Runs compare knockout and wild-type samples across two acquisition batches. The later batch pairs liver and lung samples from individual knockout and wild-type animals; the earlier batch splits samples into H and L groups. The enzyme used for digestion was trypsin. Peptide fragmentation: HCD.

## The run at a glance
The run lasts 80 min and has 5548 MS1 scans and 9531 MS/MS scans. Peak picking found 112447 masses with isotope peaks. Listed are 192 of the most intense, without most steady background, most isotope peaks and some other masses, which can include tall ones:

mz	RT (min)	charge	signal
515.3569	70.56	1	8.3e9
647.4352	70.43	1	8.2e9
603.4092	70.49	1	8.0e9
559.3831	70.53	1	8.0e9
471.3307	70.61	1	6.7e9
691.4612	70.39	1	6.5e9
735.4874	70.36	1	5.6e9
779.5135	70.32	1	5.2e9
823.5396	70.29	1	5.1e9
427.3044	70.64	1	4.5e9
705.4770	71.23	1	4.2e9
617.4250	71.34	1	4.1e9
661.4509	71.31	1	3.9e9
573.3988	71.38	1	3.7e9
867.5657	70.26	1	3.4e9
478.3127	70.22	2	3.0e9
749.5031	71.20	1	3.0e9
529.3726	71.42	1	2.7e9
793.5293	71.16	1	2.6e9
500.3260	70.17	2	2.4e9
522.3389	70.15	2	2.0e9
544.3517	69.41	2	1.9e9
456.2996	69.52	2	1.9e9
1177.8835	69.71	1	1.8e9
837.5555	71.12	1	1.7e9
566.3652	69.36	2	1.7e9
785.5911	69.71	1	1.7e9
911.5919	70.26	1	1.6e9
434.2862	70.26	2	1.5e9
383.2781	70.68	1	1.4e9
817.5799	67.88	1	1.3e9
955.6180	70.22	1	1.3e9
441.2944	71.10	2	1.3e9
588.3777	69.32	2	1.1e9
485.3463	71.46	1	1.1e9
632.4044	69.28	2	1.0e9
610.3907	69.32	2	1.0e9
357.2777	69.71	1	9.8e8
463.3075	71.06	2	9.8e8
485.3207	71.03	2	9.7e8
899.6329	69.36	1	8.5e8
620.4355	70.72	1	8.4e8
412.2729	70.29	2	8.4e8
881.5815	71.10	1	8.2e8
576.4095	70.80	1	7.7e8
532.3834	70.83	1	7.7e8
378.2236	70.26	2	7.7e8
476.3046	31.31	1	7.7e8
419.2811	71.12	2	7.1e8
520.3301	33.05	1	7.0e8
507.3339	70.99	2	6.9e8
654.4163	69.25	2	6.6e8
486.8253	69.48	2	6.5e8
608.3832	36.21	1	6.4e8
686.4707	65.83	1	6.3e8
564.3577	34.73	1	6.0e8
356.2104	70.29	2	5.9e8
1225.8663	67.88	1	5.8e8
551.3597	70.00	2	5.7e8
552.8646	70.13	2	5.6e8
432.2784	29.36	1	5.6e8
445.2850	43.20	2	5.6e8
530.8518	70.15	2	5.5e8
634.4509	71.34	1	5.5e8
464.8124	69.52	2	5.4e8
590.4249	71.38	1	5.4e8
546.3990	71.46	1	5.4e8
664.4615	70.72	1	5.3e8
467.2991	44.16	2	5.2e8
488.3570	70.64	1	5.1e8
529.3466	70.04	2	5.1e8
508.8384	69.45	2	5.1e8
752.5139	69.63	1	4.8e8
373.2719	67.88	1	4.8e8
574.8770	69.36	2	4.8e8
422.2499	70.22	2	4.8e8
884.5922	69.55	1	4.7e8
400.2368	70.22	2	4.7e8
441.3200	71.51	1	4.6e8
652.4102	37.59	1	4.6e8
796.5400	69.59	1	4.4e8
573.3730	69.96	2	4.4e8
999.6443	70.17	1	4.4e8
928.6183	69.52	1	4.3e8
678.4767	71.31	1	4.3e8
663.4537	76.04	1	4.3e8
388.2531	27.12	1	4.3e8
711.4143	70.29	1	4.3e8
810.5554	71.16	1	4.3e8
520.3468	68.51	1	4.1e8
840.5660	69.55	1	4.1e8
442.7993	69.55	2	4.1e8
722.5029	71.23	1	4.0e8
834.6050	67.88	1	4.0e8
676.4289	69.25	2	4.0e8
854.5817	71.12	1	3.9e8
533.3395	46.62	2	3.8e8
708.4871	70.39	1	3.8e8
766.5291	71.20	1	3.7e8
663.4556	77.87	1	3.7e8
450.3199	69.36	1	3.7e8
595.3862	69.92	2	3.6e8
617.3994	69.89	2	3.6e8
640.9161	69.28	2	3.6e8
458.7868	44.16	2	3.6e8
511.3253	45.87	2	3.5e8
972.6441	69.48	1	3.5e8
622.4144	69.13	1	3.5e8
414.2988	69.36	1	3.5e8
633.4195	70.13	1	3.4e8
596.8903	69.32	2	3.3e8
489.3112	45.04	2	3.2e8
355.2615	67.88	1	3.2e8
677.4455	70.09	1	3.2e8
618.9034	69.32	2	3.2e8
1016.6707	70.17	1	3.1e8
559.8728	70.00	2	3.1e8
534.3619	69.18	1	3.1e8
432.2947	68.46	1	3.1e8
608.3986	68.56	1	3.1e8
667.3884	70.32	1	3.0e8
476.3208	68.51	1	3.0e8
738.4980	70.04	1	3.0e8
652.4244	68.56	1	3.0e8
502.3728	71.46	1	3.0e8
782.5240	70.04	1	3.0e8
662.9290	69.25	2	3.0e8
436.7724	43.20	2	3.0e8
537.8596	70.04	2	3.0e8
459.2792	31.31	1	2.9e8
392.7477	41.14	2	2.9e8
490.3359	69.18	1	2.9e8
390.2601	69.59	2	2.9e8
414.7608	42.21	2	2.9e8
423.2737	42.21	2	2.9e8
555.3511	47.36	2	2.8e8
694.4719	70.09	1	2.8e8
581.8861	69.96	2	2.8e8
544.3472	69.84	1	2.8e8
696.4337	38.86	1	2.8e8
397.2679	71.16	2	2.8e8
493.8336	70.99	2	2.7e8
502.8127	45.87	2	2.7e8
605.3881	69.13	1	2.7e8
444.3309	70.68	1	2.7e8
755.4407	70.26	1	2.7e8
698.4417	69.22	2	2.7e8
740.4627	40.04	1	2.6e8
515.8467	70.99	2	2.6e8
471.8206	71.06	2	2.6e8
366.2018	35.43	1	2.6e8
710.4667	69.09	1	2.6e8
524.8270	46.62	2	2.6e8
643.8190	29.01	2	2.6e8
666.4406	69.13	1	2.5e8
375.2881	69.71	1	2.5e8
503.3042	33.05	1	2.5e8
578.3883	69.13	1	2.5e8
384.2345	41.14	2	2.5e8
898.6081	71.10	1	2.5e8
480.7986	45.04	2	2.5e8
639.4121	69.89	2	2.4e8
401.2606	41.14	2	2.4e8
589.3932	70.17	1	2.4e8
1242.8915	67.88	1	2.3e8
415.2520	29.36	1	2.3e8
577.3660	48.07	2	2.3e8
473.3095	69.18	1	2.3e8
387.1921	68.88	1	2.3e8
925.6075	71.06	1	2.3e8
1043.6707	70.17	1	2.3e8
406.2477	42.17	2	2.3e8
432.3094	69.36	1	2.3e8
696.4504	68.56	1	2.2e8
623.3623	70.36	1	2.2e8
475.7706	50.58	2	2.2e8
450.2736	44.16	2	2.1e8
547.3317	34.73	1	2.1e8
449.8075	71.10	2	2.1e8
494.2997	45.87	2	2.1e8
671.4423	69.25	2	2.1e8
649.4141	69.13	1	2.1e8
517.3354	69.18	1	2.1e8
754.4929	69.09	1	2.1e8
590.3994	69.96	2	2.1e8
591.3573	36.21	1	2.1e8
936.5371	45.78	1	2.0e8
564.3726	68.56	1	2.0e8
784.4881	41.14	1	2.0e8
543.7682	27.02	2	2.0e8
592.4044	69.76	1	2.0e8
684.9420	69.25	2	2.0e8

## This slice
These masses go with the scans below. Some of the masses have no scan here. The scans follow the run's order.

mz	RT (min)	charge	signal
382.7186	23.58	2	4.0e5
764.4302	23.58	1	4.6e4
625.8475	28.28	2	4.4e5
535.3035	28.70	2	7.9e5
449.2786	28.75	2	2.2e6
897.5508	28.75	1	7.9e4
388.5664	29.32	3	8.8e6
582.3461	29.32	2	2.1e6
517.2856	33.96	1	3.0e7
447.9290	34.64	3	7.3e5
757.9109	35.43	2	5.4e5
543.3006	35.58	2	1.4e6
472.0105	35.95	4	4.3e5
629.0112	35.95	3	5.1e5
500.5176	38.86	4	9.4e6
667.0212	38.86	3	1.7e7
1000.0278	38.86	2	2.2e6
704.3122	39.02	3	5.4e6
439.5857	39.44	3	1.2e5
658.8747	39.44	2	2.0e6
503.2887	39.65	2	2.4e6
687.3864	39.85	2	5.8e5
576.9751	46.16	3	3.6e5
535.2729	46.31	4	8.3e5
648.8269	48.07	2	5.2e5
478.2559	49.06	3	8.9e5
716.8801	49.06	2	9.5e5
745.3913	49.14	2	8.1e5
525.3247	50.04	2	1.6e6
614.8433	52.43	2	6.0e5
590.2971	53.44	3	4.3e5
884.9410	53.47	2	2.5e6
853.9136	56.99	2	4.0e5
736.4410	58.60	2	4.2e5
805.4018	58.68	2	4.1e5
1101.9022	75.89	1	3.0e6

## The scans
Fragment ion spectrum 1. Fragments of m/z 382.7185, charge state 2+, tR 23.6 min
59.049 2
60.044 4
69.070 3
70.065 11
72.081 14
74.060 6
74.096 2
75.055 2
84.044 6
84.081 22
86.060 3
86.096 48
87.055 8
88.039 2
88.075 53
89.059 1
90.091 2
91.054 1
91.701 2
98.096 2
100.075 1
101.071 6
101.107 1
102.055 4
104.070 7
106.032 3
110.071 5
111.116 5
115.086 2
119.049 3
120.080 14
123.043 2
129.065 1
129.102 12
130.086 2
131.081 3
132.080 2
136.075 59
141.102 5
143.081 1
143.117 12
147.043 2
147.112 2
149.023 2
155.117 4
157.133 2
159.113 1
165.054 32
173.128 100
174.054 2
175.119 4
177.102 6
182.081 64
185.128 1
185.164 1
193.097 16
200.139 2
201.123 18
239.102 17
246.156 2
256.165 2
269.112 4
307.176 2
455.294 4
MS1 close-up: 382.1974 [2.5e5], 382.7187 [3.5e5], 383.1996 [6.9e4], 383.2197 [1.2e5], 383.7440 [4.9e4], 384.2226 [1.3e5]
Fragment matches:
84.081 → imm(K-NH3)
86.096 → imm(L/I)
101.107 → a1
136.075 → imm(Y)
182.081 → y1
200.139 → b2
239.102 → y2
256.165 → internal ALA
455.294 → b5
Suggested sequence: KALAAAGY, probable

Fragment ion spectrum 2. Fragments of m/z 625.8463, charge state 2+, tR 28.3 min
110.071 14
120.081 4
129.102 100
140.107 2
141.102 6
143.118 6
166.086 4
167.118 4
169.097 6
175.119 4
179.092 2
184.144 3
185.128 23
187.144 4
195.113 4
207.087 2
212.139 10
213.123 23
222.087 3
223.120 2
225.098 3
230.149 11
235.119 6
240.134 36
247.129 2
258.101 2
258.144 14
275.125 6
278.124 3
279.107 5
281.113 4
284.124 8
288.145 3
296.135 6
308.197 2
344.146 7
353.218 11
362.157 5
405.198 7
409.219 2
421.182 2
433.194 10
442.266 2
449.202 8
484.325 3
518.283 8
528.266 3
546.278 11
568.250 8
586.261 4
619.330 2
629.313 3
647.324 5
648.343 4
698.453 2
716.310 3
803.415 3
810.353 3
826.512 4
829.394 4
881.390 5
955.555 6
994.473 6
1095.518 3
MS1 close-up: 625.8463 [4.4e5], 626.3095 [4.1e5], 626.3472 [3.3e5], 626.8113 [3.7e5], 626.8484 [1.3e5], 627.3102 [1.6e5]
Fragment matches:
110.071 → imm(H)
175.119 → y1
278.124 → b2-H2O
296.135 → b2
484.325 → y4
698.453 → y6
826.512 → y7
955.555 → y8
Suggested sequence: (+57.02)-THEQLTPLVR, outside chance; alternatively TH(+57.02)EQLTPLVR, outside chance

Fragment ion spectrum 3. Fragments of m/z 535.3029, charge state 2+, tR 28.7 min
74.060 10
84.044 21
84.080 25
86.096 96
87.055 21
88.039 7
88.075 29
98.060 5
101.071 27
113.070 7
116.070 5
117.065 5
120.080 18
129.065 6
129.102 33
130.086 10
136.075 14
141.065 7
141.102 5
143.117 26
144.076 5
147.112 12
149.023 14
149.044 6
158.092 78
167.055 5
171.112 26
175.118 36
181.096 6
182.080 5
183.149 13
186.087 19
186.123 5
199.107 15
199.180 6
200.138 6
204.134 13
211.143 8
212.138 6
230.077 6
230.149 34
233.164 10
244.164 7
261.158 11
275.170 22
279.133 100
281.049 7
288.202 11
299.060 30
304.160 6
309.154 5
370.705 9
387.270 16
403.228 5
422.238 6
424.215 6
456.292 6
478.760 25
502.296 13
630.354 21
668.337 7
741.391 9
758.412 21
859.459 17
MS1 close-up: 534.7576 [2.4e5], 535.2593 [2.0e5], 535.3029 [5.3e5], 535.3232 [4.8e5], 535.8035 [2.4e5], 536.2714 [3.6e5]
Fragment matches:
74.060 → imm(T)
84.044 → imm(Q-NH3)
86.096 → imm(L/I)
88.039 → imm(D)
101.071 → imm(Q)
158.092 → y1-NH3
175.118 → y1
183.149 → a2
211.143 → b2
288.202 → y2
370.705 → y6-H2O^2
387.270 → y3
422.238 → b4-H2O
478.760 → y8^2
502.296 → y4
630.354 → y5
741.391 → y6-NH3
758.412 → y6
859.459 → y7
Suggested sequence: IPTQQDVLR, uncertain; alternatively LPTQQDVLR, uncertain

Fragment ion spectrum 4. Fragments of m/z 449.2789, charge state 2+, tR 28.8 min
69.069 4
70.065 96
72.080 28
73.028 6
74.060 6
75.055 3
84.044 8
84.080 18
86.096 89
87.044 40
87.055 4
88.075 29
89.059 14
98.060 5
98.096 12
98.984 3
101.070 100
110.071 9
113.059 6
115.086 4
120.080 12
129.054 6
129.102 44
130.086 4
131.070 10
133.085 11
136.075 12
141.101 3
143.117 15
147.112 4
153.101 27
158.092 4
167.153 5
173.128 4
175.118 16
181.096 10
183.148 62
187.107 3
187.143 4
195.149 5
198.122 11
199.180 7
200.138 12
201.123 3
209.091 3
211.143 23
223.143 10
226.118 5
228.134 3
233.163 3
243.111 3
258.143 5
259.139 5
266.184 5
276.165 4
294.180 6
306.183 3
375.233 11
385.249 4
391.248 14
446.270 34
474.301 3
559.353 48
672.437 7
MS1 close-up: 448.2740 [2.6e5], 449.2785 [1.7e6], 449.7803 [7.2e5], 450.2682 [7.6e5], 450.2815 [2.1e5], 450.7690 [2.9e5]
Fragment matches:
70.065 → imm(P)
72.080 → imm(V)
74.060 → imm(T)
86.096 → imm(L/I)
101.070 → a1
158.092 → y1-NH3
173.128 → internal VT-CO
175.118 → y1
183.148 → internal PI-CO
198.122 → a2
201.123 → internal VT
211.143 → internal PI
226.118 → b2
259.139 → y2-NH3
276.165 → y2
375.233 → y3
385.249 → y7^2
446.270 → y4
559.353 → y5
672.437 → y6
Suggested sequence: (+57.02)-APIIAVTR, probable

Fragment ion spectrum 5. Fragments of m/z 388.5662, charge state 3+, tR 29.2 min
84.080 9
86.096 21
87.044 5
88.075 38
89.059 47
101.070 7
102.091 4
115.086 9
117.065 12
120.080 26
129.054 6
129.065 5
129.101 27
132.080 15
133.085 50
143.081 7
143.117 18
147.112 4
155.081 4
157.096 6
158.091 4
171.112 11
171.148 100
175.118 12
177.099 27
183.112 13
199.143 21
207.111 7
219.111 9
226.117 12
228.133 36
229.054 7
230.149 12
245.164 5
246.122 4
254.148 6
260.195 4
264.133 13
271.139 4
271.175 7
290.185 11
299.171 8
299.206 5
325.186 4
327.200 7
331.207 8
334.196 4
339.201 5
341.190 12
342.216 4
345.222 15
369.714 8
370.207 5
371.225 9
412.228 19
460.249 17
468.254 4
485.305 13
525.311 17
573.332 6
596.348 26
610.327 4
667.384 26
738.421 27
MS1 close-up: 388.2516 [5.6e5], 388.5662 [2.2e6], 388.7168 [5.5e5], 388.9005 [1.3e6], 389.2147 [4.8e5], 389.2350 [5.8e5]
Fragment matches:
84.080 → imm(K-NH3)
86.096 → imm(L/I)
129.101 → y1-H2O
147.112 → y1
171.148 → a2
199.143 → b2
228.133 → internal VAG
299.171 → internal AGVA
299.206 → a4
327.200 → b4
334.196 → y6^2
341.190 → y2
369.714 → y7^2
412.228 → y3
525.311 → y4
596.348 → y5
667.384 → y6
738.421 → y7
Suggested sequence: VVAGVAAALAH(+57.02)K, probable

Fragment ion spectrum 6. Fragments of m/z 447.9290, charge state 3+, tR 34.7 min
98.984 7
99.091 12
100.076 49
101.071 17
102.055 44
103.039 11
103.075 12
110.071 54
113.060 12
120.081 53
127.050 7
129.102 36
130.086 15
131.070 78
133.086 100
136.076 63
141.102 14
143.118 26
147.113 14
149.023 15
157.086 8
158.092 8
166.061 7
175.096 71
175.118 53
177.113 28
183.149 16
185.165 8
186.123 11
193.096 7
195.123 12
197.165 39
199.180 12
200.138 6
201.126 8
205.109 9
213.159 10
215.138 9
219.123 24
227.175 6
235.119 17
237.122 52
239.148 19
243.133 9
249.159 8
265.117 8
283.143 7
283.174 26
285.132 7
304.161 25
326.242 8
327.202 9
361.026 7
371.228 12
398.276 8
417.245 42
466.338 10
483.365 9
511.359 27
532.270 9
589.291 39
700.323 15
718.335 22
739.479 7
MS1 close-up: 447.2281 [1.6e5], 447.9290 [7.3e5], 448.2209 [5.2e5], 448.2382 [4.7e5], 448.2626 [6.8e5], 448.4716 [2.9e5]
Fragment matches:
102.055 → imm(E)
141.102 → b2-H2O^2
158.092 → y1-NH3
175.118 → y1
186.123 → b1
304.161 → y2
398.276 → b3
417.245 → y3
483.365 → a4
511.359 → b4
532.270 → y4
589.291 → y5
700.323 → y6-H2O
718.335 → y6
Suggested sequence: (+57.02)-KLVIIEGDLER, favoured

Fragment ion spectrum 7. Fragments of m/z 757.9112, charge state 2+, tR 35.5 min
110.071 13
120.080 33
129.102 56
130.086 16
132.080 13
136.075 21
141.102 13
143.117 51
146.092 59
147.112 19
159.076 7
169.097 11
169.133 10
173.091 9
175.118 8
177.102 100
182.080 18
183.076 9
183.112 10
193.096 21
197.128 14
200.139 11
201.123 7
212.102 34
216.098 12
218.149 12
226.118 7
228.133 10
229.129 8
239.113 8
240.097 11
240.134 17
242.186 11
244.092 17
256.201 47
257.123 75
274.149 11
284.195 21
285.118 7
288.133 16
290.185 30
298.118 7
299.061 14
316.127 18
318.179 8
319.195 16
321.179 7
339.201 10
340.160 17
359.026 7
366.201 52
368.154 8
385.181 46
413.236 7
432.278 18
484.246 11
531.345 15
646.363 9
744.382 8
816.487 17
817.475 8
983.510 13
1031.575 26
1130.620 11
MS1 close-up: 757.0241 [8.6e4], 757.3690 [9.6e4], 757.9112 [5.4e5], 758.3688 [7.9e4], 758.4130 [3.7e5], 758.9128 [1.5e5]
Fragment matches:
129.102 → y1-H2O
130.086 → y1-NH3
147.112 → y1
200.139 → y2-H2O
201.123 → y2-NH3
218.149 → y2
229.129 → a2
239.113 → b2-H2O
240.097 → b2-NH3
257.123 → b2
319.195 → y3
368.154 → b3-NH3
385.181 → b3
432.278 → y4
484.246 → b4
531.345 → y5
646.363 → y6
816.487 → y8
1031.575 → y10
1130.620 → y11
Suggested sequence: (+57.02)-AQQVSQGLDVLTAK, favoured

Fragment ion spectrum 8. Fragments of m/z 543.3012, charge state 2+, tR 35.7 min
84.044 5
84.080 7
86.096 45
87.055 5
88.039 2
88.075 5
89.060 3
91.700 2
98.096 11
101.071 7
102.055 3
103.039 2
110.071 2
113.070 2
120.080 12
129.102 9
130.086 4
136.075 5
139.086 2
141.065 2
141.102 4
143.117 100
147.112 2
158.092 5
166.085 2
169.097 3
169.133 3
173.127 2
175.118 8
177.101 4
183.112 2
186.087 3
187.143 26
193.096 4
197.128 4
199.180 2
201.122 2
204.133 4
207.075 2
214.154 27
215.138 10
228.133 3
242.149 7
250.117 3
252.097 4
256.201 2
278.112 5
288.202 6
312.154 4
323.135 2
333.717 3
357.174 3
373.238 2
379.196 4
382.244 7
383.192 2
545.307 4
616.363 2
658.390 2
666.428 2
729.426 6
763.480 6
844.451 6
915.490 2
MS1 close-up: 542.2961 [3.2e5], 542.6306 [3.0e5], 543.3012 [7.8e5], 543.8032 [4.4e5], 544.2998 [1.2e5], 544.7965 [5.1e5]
Fragment matches:
84.044 → imm(E-H2O)
86.096 → imm(L/I)
88.039 → imm(D)
101.071 → imm(Q)
102.055 → imm(E)
143.117 → a1
158.092 → y1-NH3
175.118 → y1
214.154 → a2
242.149 → b2
288.202 → y2
357.174 → b3
545.307 → y4
658.390 → y5
729.426 → y6
844.451 → y7
915.490 → y8
Suggested sequence: (+57.02)-LADALQELR, favoured

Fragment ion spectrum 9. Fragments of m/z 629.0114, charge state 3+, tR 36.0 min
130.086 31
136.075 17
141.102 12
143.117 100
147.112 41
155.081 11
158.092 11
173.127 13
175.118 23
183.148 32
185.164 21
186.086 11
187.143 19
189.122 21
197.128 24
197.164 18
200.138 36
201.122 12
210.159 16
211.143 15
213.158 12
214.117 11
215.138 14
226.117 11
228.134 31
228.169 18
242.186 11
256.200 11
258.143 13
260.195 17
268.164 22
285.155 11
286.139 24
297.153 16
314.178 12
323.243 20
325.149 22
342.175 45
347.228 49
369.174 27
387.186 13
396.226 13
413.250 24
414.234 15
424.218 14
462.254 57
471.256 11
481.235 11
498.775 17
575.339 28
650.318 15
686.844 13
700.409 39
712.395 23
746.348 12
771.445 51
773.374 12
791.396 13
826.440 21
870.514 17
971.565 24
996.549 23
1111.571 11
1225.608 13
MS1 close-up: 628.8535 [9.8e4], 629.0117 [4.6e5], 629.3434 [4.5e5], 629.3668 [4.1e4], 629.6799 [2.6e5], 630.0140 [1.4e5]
Fragment matches:
130.086 → y1-NH3
147.112 → y1
210.159 → b2-H2O
211.143 → b2-NH3
228.169 → b2
242.186 → y2-H2O
260.195 → y2
285.155 → internal GLN
286.139 → internal DGL
323.243 → b3-H2O
347.228 → y3
462.254 → y4
498.775 → y9^2
575.339 → y5
686.844 → y12^2
712.395 → y6
826.440 → y7
996.549 → y9
1111.571 → y10
1225.608 → y11
Suggested sequence: KVITAFNDGLNHLDSLK, secure

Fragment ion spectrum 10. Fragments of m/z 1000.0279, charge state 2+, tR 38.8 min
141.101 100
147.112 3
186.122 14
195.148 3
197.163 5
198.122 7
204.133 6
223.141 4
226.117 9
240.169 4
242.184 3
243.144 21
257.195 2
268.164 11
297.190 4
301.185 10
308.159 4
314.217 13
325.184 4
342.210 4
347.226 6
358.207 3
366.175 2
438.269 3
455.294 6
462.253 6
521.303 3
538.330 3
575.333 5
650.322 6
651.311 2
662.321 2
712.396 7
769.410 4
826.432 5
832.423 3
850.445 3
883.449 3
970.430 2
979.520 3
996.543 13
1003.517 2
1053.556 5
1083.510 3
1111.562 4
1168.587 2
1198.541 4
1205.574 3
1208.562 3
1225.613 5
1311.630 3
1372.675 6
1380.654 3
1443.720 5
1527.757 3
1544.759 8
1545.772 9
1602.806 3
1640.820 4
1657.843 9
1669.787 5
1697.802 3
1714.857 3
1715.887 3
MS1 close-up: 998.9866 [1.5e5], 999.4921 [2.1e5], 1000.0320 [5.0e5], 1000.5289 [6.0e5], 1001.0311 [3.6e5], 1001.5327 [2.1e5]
Compared with scan 9, this peptide measures about 114.03 Da heavier. Recurring here: scan 9's y3, y4, y5, y6, y7, y9, y10 and y11.
Fragment matches:
147.112 → y1
242.184 → y2-H2O
347.226 → y3
366.175 → internal HLD
462.253 → y4
575.333 → y5
712.396 → y6
769.410 → b13^2
826.432 → y7
979.520 → y9-NH3
996.543 → y9
1003.517 → b8
1111.562 → y10
1225.613 → y11
1372.675 → y12
1443.720 → y13
1544.759 → y14
1545.772 → y14 isotope
1640.820 → y15-NH3
1657.843 → y15
Suggested sequence: K(+114.03)VITAFNDGLNHLDSLK, probable

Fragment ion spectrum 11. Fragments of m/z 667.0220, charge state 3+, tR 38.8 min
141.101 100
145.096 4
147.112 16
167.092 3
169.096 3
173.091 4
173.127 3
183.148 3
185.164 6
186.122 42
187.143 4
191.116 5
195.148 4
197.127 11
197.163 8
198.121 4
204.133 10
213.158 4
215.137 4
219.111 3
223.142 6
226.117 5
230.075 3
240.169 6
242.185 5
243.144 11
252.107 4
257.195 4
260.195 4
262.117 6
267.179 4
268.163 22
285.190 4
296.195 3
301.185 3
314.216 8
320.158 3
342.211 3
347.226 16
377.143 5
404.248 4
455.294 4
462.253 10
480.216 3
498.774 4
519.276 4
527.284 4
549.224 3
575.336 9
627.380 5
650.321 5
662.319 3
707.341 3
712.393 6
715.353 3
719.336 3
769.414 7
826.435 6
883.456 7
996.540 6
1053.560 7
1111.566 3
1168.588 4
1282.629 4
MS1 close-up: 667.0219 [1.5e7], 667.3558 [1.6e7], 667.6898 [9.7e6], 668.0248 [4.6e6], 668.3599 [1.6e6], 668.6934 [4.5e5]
The same neutral mass as scan 10, in a different charge state and at about the same time. Recurring here: that scan's y1, y3, y4, y5, y6, y7, y9 and y10.
Fragment matches:
147.112 → y1
215.137 → a1
242.185 → y2-H2O
260.195 → y2
320.158 → internal TAF
347.226 → y3
377.143 → internal FND
462.253 → y4
480.216 → internal NHLD
498.774 → y9^2
575.336 → y5
712.393 → y6
826.435 → y7
996.540 → y9
1111.566 → y10
Suggested sequence: K(+114.03)VITAFNDGLNHLDSLK, probable

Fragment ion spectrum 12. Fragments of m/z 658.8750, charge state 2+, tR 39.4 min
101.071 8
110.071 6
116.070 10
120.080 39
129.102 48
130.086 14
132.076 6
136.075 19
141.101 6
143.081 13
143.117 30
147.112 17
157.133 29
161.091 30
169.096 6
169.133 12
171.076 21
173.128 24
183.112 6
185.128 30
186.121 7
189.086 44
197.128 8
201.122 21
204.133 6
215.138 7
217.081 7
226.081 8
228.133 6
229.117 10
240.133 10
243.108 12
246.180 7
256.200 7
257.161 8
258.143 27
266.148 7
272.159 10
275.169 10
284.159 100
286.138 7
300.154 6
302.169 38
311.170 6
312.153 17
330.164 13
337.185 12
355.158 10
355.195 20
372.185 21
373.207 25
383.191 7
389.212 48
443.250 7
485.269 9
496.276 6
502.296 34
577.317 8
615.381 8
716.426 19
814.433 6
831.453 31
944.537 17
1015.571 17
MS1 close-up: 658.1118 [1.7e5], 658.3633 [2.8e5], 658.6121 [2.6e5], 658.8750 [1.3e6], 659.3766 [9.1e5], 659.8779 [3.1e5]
Fragment matches:
101.071 → imm(Q)
129.102 → y1-H2O
130.086 → y1-NH3
147.112 → y1
157.133 → internal IA-CO
161.091 → a2
171.076 → b2-H2O
173.128 → internal SI-CO
183.112 → internal SI-H2O
185.128 → internal IA
189.086 → b2
197.128 → internal TI-H2O
201.122 → internal SI
215.138 → internal TI
217.081 → internal DT
228.133 → internal IN
229.117 → internal ID
243.108 → internal NQ
257.161 → y2-H2O
258.143 → y2-NH3
272.159 → internal SIA
275.169 → y2
284.159 → b3-H2O
300.154 → internal AID
302.169 → b3
312.153 → internal IDT-H2O
330.164 → internal IDT
355.195 → b4-H2O
372.185 → y3-NH3
373.207 → b4
389.212 → y3
443.250 → internal IDTI
485.269 → y4-NH3
502.296 → y4
615.381 → y5
716.426 → y6
814.433 → y7-NH3
831.453 → y7
944.537 → y8
1015.571 → y9
Suggested sequence: TSIAIDTIINQK, secure

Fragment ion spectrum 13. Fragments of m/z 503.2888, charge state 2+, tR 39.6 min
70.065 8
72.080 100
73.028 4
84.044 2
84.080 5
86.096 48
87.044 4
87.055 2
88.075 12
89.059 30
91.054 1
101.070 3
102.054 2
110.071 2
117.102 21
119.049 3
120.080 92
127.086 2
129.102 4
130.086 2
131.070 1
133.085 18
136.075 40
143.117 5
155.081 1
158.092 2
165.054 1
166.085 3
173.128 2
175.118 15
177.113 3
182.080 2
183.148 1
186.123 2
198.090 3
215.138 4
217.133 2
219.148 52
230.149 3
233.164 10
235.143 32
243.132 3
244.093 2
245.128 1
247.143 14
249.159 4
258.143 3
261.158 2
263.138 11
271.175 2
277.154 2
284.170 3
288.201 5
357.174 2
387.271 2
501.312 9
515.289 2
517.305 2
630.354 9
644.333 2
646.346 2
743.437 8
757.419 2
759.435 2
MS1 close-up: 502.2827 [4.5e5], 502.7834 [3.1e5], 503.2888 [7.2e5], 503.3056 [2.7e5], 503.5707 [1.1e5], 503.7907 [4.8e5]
Fragment matches:
70.065 → imm(P)
72.080 → imm(V)
84.044 → imm(E-H2O)
84.080 → imm(K-NH3)
86.096 → imm(L/I)
102.054 → imm(E)
136.075 → imm(Y)
158.092 → y1-NH3
175.118 → y1
215.138 → internal IE-CO
235.143 → a2
243.132 → internal IE
245.128 → b2-H2O
249.159 → internal YI-CO
263.138 → b2
277.154 → internal YI
501.312 → y4
630.354 → y5
743.437 → y6
Suggested sequence: VYIETPKR, outside chance

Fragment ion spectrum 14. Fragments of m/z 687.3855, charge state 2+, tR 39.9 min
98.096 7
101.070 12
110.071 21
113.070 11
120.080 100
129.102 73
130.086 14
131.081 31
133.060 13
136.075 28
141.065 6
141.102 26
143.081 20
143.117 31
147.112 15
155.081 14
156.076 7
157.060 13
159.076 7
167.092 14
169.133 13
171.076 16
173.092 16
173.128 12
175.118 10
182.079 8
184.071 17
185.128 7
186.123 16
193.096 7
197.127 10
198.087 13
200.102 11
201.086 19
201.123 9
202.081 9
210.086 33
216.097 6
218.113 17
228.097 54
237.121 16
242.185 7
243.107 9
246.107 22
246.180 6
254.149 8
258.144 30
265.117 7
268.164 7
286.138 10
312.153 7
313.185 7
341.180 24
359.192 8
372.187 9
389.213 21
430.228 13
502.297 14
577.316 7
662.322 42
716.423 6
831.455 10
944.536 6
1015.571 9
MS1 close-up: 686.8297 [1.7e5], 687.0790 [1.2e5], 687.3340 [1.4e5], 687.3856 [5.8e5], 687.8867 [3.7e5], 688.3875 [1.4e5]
Against scan 12, the neutral mass is about 57.02 Da heavier. Recurring here: scan 12's y1, y3, y4, y6, y7, y8 and y9. Moved by the same mass: that scan's b2 to 246.107, b3 to 359.192, b4 to 430.228.
Fragment matches:
101.070 → imm(Q)
129.102 → y1-H2O
130.086 → y1-NH3
131.081 → a1
147.112 → y1
159.076 → b1
218.113 → a2
228.097 → b2-H2O
246.107 → b2
258.144 → y2-NH3
341.180 → b3-H2O
359.192 → b3
372.187 → y3-NH3
389.213 → y3
430.228 → b4
502.297 → y4
716.423 → y6
831.455 → y7
944.536 → y8
1015.571 → y9
Suggested sequence: (+57.02)-TSIAIDTIINQK, probable

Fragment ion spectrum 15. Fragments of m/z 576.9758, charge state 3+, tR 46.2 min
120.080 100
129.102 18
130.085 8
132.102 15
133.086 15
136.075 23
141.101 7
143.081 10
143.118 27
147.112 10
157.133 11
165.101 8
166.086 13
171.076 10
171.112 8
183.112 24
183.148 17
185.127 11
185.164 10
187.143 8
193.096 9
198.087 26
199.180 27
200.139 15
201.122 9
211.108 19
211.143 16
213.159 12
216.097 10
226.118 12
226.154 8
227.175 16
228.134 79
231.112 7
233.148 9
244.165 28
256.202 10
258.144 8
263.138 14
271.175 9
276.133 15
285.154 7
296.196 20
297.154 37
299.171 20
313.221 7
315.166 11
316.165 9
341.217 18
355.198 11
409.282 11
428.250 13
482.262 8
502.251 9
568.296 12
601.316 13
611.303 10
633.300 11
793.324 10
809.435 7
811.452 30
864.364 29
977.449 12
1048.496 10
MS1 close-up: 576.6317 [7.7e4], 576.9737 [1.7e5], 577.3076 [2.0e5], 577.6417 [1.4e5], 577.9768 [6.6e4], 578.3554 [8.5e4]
Fragment matches: nothing assigned
Suggested sequence: unknown

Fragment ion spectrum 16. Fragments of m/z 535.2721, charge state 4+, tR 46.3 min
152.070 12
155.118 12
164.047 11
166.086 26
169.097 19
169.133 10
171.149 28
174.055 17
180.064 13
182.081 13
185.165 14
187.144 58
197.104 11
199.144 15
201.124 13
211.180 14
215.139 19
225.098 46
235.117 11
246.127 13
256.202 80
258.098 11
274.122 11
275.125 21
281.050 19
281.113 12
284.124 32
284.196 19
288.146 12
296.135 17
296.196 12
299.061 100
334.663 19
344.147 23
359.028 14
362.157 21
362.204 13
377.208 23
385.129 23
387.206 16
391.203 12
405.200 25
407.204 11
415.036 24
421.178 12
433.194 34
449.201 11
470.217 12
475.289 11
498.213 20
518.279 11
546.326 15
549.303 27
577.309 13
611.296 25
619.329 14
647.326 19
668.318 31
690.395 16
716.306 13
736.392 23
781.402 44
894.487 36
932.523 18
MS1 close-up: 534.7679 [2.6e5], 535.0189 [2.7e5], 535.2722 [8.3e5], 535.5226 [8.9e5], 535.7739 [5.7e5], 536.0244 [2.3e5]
Fragment matches:
334.663 → y6^2
391.203 → y7^2
611.296 → y5
668.318 → y6
781.402 → y7
Suggested sequence: LLHSGATDSGETVSIGDVSYK at M+2, uncertain

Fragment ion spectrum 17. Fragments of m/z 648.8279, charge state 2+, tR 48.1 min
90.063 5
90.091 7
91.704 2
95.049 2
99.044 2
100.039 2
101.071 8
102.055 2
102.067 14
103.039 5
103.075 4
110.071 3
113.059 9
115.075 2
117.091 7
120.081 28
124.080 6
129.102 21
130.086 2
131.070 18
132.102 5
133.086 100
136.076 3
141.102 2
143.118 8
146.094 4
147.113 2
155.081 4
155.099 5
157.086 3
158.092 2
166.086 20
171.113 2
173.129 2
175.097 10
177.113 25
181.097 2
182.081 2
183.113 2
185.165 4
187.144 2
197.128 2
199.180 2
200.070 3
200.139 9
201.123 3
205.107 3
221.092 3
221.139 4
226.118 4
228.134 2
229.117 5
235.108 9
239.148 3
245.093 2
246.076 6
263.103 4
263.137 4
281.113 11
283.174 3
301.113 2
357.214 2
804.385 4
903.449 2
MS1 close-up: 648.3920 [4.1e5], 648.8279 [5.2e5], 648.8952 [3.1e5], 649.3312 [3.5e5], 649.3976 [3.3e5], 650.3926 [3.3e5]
Fragment matches:
101.071 → imm(Q)
120.081 → imm(F)
166.086 → y1
263.103 → y2-H2O
281.113 → y2
804.385 → b7
903.449 → b8
Suggested sequence: KFDLGQDVIDF, favoured

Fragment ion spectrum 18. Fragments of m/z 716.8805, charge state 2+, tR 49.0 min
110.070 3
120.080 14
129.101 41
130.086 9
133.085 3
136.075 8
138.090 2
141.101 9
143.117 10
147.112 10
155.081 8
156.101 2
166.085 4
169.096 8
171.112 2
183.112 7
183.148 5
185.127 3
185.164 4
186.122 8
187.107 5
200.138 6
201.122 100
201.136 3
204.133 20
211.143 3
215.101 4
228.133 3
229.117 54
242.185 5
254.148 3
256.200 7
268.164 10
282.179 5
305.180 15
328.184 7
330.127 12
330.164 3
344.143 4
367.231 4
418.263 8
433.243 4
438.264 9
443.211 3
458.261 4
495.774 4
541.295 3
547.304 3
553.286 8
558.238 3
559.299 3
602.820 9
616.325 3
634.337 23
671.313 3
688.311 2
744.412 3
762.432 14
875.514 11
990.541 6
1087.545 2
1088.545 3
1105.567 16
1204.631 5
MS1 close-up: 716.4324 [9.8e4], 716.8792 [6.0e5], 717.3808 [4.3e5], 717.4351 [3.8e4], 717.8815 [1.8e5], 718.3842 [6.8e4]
Fragment matches:
129.101 → y1-H2O
130.086 → y1-NH3
147.112 → y1
186.122 → y2-H2O
187.107 → y2-NH3
201.122 → a2
204.133 → y2
215.101 → internal VD
229.117 → b2
242.185 → internal LK
305.180 → y3
328.184 → b3
330.127 → internal VDD
330.164 → internal SEL
344.143 → internal DDL
418.263 → y4
438.264 → y8^2
443.211 → b4
458.261 → internal LKSE
495.774 → y9^2
547.304 → y5
553.286 → y10^2
558.238 → b5
602.820 → y11^2
616.325 → y6-H2O
634.337 → y6
762.432 → y7
875.514 → y8
990.541 → y9
1088.545 → y10-NH3
1105.567 → y10
1204.631 → y11
Suggested sequence: DLVDDLKSELTGK, secure

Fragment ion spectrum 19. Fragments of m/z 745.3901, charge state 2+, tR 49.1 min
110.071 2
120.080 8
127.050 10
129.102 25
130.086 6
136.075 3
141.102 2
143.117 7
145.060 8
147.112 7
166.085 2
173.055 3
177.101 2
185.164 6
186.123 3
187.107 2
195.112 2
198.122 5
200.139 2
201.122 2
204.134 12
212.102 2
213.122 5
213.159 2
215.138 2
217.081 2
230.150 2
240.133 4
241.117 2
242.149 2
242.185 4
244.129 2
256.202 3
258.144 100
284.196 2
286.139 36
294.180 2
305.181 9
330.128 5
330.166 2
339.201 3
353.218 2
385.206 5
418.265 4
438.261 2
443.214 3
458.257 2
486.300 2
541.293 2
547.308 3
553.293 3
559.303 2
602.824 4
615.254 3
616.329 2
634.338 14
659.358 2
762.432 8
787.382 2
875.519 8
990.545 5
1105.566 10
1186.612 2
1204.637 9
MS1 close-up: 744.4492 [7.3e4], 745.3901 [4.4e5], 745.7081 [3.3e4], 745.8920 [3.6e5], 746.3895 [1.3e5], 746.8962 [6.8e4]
Against scan 18, this peptide measures about 57.02 Da heavier. Recurring here: scan 18's y7, y8, y8^2, y9, y10, y10^2, y11 and y11^2. Moved by the same mass: that scan's b2 to 286.139, b3 to 385.206, b5 to 615.254.
Fragment matches:
129.102 → y1-H2O
130.086 → y1-NH3
145.060 → a1
147.112 → y1
173.055 → b1
185.164 → internal LV-CO
186.123 → y2-H2O
187.107 → y2-NH3
204.134 → y2
213.159 → internal LV
215.138 → internal LT
217.081 → internal SE
242.185 → internal LK
258.144 → a2
286.139 → b2
305.181 → y3
330.128 → internal VDD
330.166 → internal SEL
385.206 → b3
418.265 → y4
438.261 → y8^2
443.214 → internal LVDD
458.257 → internal LKSE
547.308 → y5
553.293 → y10^2
602.824 → y11^2
615.254 → b5
616.329 → y6-H2O
634.338 → y6
659.358 → y12^2
762.432 → y7
875.519 → y8
990.545 → y9
1105.566 → y10
1186.612 → y11-H2O
1204.637 → y11
Suggested sequence: (+57.02)-DLVDDLKSELTGK, probable

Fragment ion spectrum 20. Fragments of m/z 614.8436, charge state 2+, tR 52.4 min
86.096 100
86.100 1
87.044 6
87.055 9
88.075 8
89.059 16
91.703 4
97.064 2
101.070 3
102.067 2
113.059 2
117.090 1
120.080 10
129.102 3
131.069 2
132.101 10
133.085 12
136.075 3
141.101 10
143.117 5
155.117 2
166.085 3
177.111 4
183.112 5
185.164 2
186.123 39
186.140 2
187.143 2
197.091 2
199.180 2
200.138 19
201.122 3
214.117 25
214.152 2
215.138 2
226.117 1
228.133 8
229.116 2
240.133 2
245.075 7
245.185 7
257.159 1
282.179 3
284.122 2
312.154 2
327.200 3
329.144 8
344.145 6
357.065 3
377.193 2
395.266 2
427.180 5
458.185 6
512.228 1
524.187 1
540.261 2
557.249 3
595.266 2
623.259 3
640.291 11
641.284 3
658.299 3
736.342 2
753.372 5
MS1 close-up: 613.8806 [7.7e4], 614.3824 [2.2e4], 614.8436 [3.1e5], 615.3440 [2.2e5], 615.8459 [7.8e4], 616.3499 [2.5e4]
Fragment matches: nothing assigned
Suggested sequence: none found

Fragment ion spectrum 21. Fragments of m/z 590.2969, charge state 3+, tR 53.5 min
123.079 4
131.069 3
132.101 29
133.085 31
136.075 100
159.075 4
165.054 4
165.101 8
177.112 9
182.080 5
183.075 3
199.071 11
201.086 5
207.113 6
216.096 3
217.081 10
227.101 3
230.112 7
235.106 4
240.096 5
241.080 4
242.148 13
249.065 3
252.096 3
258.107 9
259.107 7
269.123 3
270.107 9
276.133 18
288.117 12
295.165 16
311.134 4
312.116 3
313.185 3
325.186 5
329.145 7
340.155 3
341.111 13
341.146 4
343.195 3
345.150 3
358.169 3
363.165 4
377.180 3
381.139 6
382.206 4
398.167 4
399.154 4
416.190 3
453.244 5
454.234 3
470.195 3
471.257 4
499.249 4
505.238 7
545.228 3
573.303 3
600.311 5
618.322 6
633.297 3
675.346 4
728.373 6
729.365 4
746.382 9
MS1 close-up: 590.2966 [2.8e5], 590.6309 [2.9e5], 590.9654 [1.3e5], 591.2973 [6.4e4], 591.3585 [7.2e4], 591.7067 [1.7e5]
Fragment matches:
132.101 → y1
136.075 → imm(Y)
159.075 → internal SA
183.075 → internal EA-H2O
199.071 → internal SE-H2O
201.086 → internal EA
207.113 → internal AY-CO
216.096 → internal QS
217.081 → internal SE
230.112 → internal SAA
235.106 → internal AY
240.096 → internal QE-H2O
242.148 → internal LQ
258.107 → internal QE
259.107 → b2-NH3
270.107 → internal EAS-H2O
276.133 → b2
288.117 → internal EAS
295.165 → y2
311.134 → internal QEA-H2O
313.185 → internal ALQ
329.145 → internal QEA
343.195 → internal SAAI
345.150 → b3-H2O
358.169 → internal QSAA
363.165 → b3
416.190 → b4-H2O
505.238 → b5
600.311 → b6-H2O
618.322 → b6
675.346 → b7
728.373 → b8-H2O
746.382 → b8
Suggested sequence: FQSAAIGALQEASEAYL, secure

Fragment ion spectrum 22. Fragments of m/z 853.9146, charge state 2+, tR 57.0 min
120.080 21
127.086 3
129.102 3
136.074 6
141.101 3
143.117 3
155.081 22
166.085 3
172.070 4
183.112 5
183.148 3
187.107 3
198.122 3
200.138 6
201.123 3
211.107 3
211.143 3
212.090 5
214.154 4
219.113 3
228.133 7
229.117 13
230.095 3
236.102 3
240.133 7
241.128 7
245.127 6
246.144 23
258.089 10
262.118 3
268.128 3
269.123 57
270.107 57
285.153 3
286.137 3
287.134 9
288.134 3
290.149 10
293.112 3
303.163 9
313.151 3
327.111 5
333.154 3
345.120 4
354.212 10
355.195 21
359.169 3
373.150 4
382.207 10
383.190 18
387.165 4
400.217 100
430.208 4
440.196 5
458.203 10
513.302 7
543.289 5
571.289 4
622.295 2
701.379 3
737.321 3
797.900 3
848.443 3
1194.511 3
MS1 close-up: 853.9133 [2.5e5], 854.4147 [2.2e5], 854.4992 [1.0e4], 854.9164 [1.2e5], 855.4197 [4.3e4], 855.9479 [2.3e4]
Fragment matches:
120.080 → imm(F)
228.133 → y2-H2O
229.117 → y2-NH3
246.144 → y2
269.123 → internal PGN
285.153 → y3-H2O
286.137 → y3-NH3
290.149 → b3
303.163 → y3
327.111 → internal PC(+57.02)S-H2O
333.154 → internal FAN
345.120 → internal PC(+57.02)S
382.207 → y4-H2O
383.190 → y4-NH3
400.217 → y4
458.203 → b5-NH3
513.302 → y5
571.289 → internal PC(+57.02)SLL
622.295 → b6
737.321 → b7
1194.511 → b11
Suggested sequence: AAFANFDPC(+57.02)SLLPGNL, probable

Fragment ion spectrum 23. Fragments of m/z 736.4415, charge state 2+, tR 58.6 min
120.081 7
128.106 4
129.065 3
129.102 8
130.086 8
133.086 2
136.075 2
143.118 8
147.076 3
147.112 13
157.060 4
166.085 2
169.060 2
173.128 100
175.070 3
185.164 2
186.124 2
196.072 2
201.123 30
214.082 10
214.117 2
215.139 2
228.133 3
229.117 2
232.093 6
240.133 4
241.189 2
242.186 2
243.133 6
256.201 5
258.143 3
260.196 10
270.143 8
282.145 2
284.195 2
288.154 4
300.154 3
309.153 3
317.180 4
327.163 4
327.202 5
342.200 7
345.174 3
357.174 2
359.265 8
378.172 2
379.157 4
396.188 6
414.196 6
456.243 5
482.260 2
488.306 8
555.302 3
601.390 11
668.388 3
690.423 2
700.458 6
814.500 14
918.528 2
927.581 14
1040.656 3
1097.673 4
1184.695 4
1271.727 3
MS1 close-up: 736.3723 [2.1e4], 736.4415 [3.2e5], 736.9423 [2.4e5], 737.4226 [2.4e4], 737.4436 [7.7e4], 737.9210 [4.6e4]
Fragment matches:
129.102 → y1-H2O
130.086 → y1-NH3
147.076 → internal SS-CO
147.112 → y1
157.060 → internal SS-H2O
173.128 → a2
175.070 → internal SS
186.124 → internal NV-CO
201.123 → b2
214.082 → internal SSG-H2O
214.117 → internal NV
215.139 → internal LE-CO
228.133 → internal LN
229.117 → internal EV
232.093 → internal SSG
240.133 → internal SGL-H2O
242.186 → y2-H2O
243.133 → internal LE
258.143 → internal SGL
260.196 → y2
270.143 → b3-H2O
284.195 → internal GLL
288.154 → b3
327.202 → internal LNV
342.200 → internal VLE
345.174 → internal LSSG
357.174 → b4-H2O
359.265 → y3
414.196 → b5-H2O
456.243 → internal NVLE
488.306 → y4
601.390 → y5
700.458 → y6
814.500 → y7
927.581 → y8
Suggested sequence: SLSSGLLNVLEVLK, secure

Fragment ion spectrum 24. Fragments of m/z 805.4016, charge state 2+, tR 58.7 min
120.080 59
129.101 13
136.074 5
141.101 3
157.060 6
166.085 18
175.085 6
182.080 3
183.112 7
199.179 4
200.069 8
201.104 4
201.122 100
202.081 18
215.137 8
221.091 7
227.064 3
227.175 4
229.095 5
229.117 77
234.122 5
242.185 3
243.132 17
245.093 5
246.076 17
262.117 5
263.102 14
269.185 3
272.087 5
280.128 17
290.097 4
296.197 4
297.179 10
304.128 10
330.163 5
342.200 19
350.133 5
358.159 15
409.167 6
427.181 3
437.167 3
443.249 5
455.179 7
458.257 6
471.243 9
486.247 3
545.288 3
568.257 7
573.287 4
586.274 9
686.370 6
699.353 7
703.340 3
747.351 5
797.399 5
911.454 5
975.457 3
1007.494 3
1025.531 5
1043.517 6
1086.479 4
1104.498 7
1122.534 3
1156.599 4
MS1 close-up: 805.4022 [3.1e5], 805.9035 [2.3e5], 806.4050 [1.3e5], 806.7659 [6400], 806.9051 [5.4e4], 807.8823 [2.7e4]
Fragment matches:
120.080 → imm(F)
166.085 → y1
199.179 → internal LI-CO
201.122 → a2
202.081 → internal SN
215.137 → internal IE-CO
227.175 → internal LI
229.117 → b2
242.185 → internal LK
243.132 → internal IE
262.117 → y2-H2O
263.102 → y2-NH3
280.128 → y2
330.163 → internal SEL
342.200 → b3
350.133 → y3-NH3
358.159 → internal IED
437.167 → y4-NH3
443.249 → a4
458.257 → internal LKSE
471.243 → b4
568.257 → b5-H2O
586.274 → b5
699.353 → b6
1007.494 → y9-NH3
1043.517 → b9
1122.534 → y10-NH3
1156.599 → b10
Suggested sequence: DLIEDLKSELSSNF, secure

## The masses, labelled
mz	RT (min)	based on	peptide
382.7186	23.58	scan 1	KALAAAGY
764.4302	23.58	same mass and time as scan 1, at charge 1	KALAAAGY
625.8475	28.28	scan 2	(+57.02)-THEQLTPLVR (only a guess)
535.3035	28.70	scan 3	IPTQQDVLR (I or L uncertain)
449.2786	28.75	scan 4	(+57.02)-APIIAVTR
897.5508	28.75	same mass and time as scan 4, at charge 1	(+57.02)-APIIAVTR
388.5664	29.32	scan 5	VVAGVAAALAH(+57.02)K
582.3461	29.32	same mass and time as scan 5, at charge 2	VVAGVAAALAH(+57.02)K
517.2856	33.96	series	likely a PEG-type polymer or detergent, in a series 44.026 Da apart in neutral mass
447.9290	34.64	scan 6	(+57.02)-KLVIIEGDLER (uncertain)
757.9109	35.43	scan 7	(+57.02)-AQQVSQGLDVLTAK (uncertain)
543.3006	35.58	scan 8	(+57.02)-LADALQELR (uncertain)
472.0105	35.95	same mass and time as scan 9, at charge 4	KVITAFNDGLNHLDSLK
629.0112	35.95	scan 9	KVITAFNDGLNHLDSLK
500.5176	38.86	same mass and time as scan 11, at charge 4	K(+114.03)VITAFNDGLNHLDSLK
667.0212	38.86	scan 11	K(+114.03)VITAFNDGLNHLDSLK
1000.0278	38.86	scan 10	K(+114.03)VITAFNDGLNHLDSLK
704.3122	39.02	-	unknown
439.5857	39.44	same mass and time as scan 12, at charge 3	TSIAIDTIINQK
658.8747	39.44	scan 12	TSIAIDTIINQK
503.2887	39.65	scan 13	VYIETPKR (only a guess)
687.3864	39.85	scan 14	(+57.02)-TSIAIDTIINQK
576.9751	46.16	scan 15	unknown
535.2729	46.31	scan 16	LLHSGATDSGETVSIGDVSYK at M+2 (only a guess)
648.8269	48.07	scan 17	KFDLGQDVIDF (uncertain)
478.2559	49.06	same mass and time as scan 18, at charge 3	DLVDDLKSELTGK
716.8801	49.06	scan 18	DLVDDLKSELTGK
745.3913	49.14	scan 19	(+57.02)-DLVDDLKSELTGK
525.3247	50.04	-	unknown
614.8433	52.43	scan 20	unknown
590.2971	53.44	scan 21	FQSAAIGALQEASEAYL
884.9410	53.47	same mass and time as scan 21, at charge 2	FQSAAIGALQEASEAYL
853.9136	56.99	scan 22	AAFANFDPC(+57.02)SLLPGNL
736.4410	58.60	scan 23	SLSSGLLNVLEVLK
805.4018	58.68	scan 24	DLIEDLKSELSSNF
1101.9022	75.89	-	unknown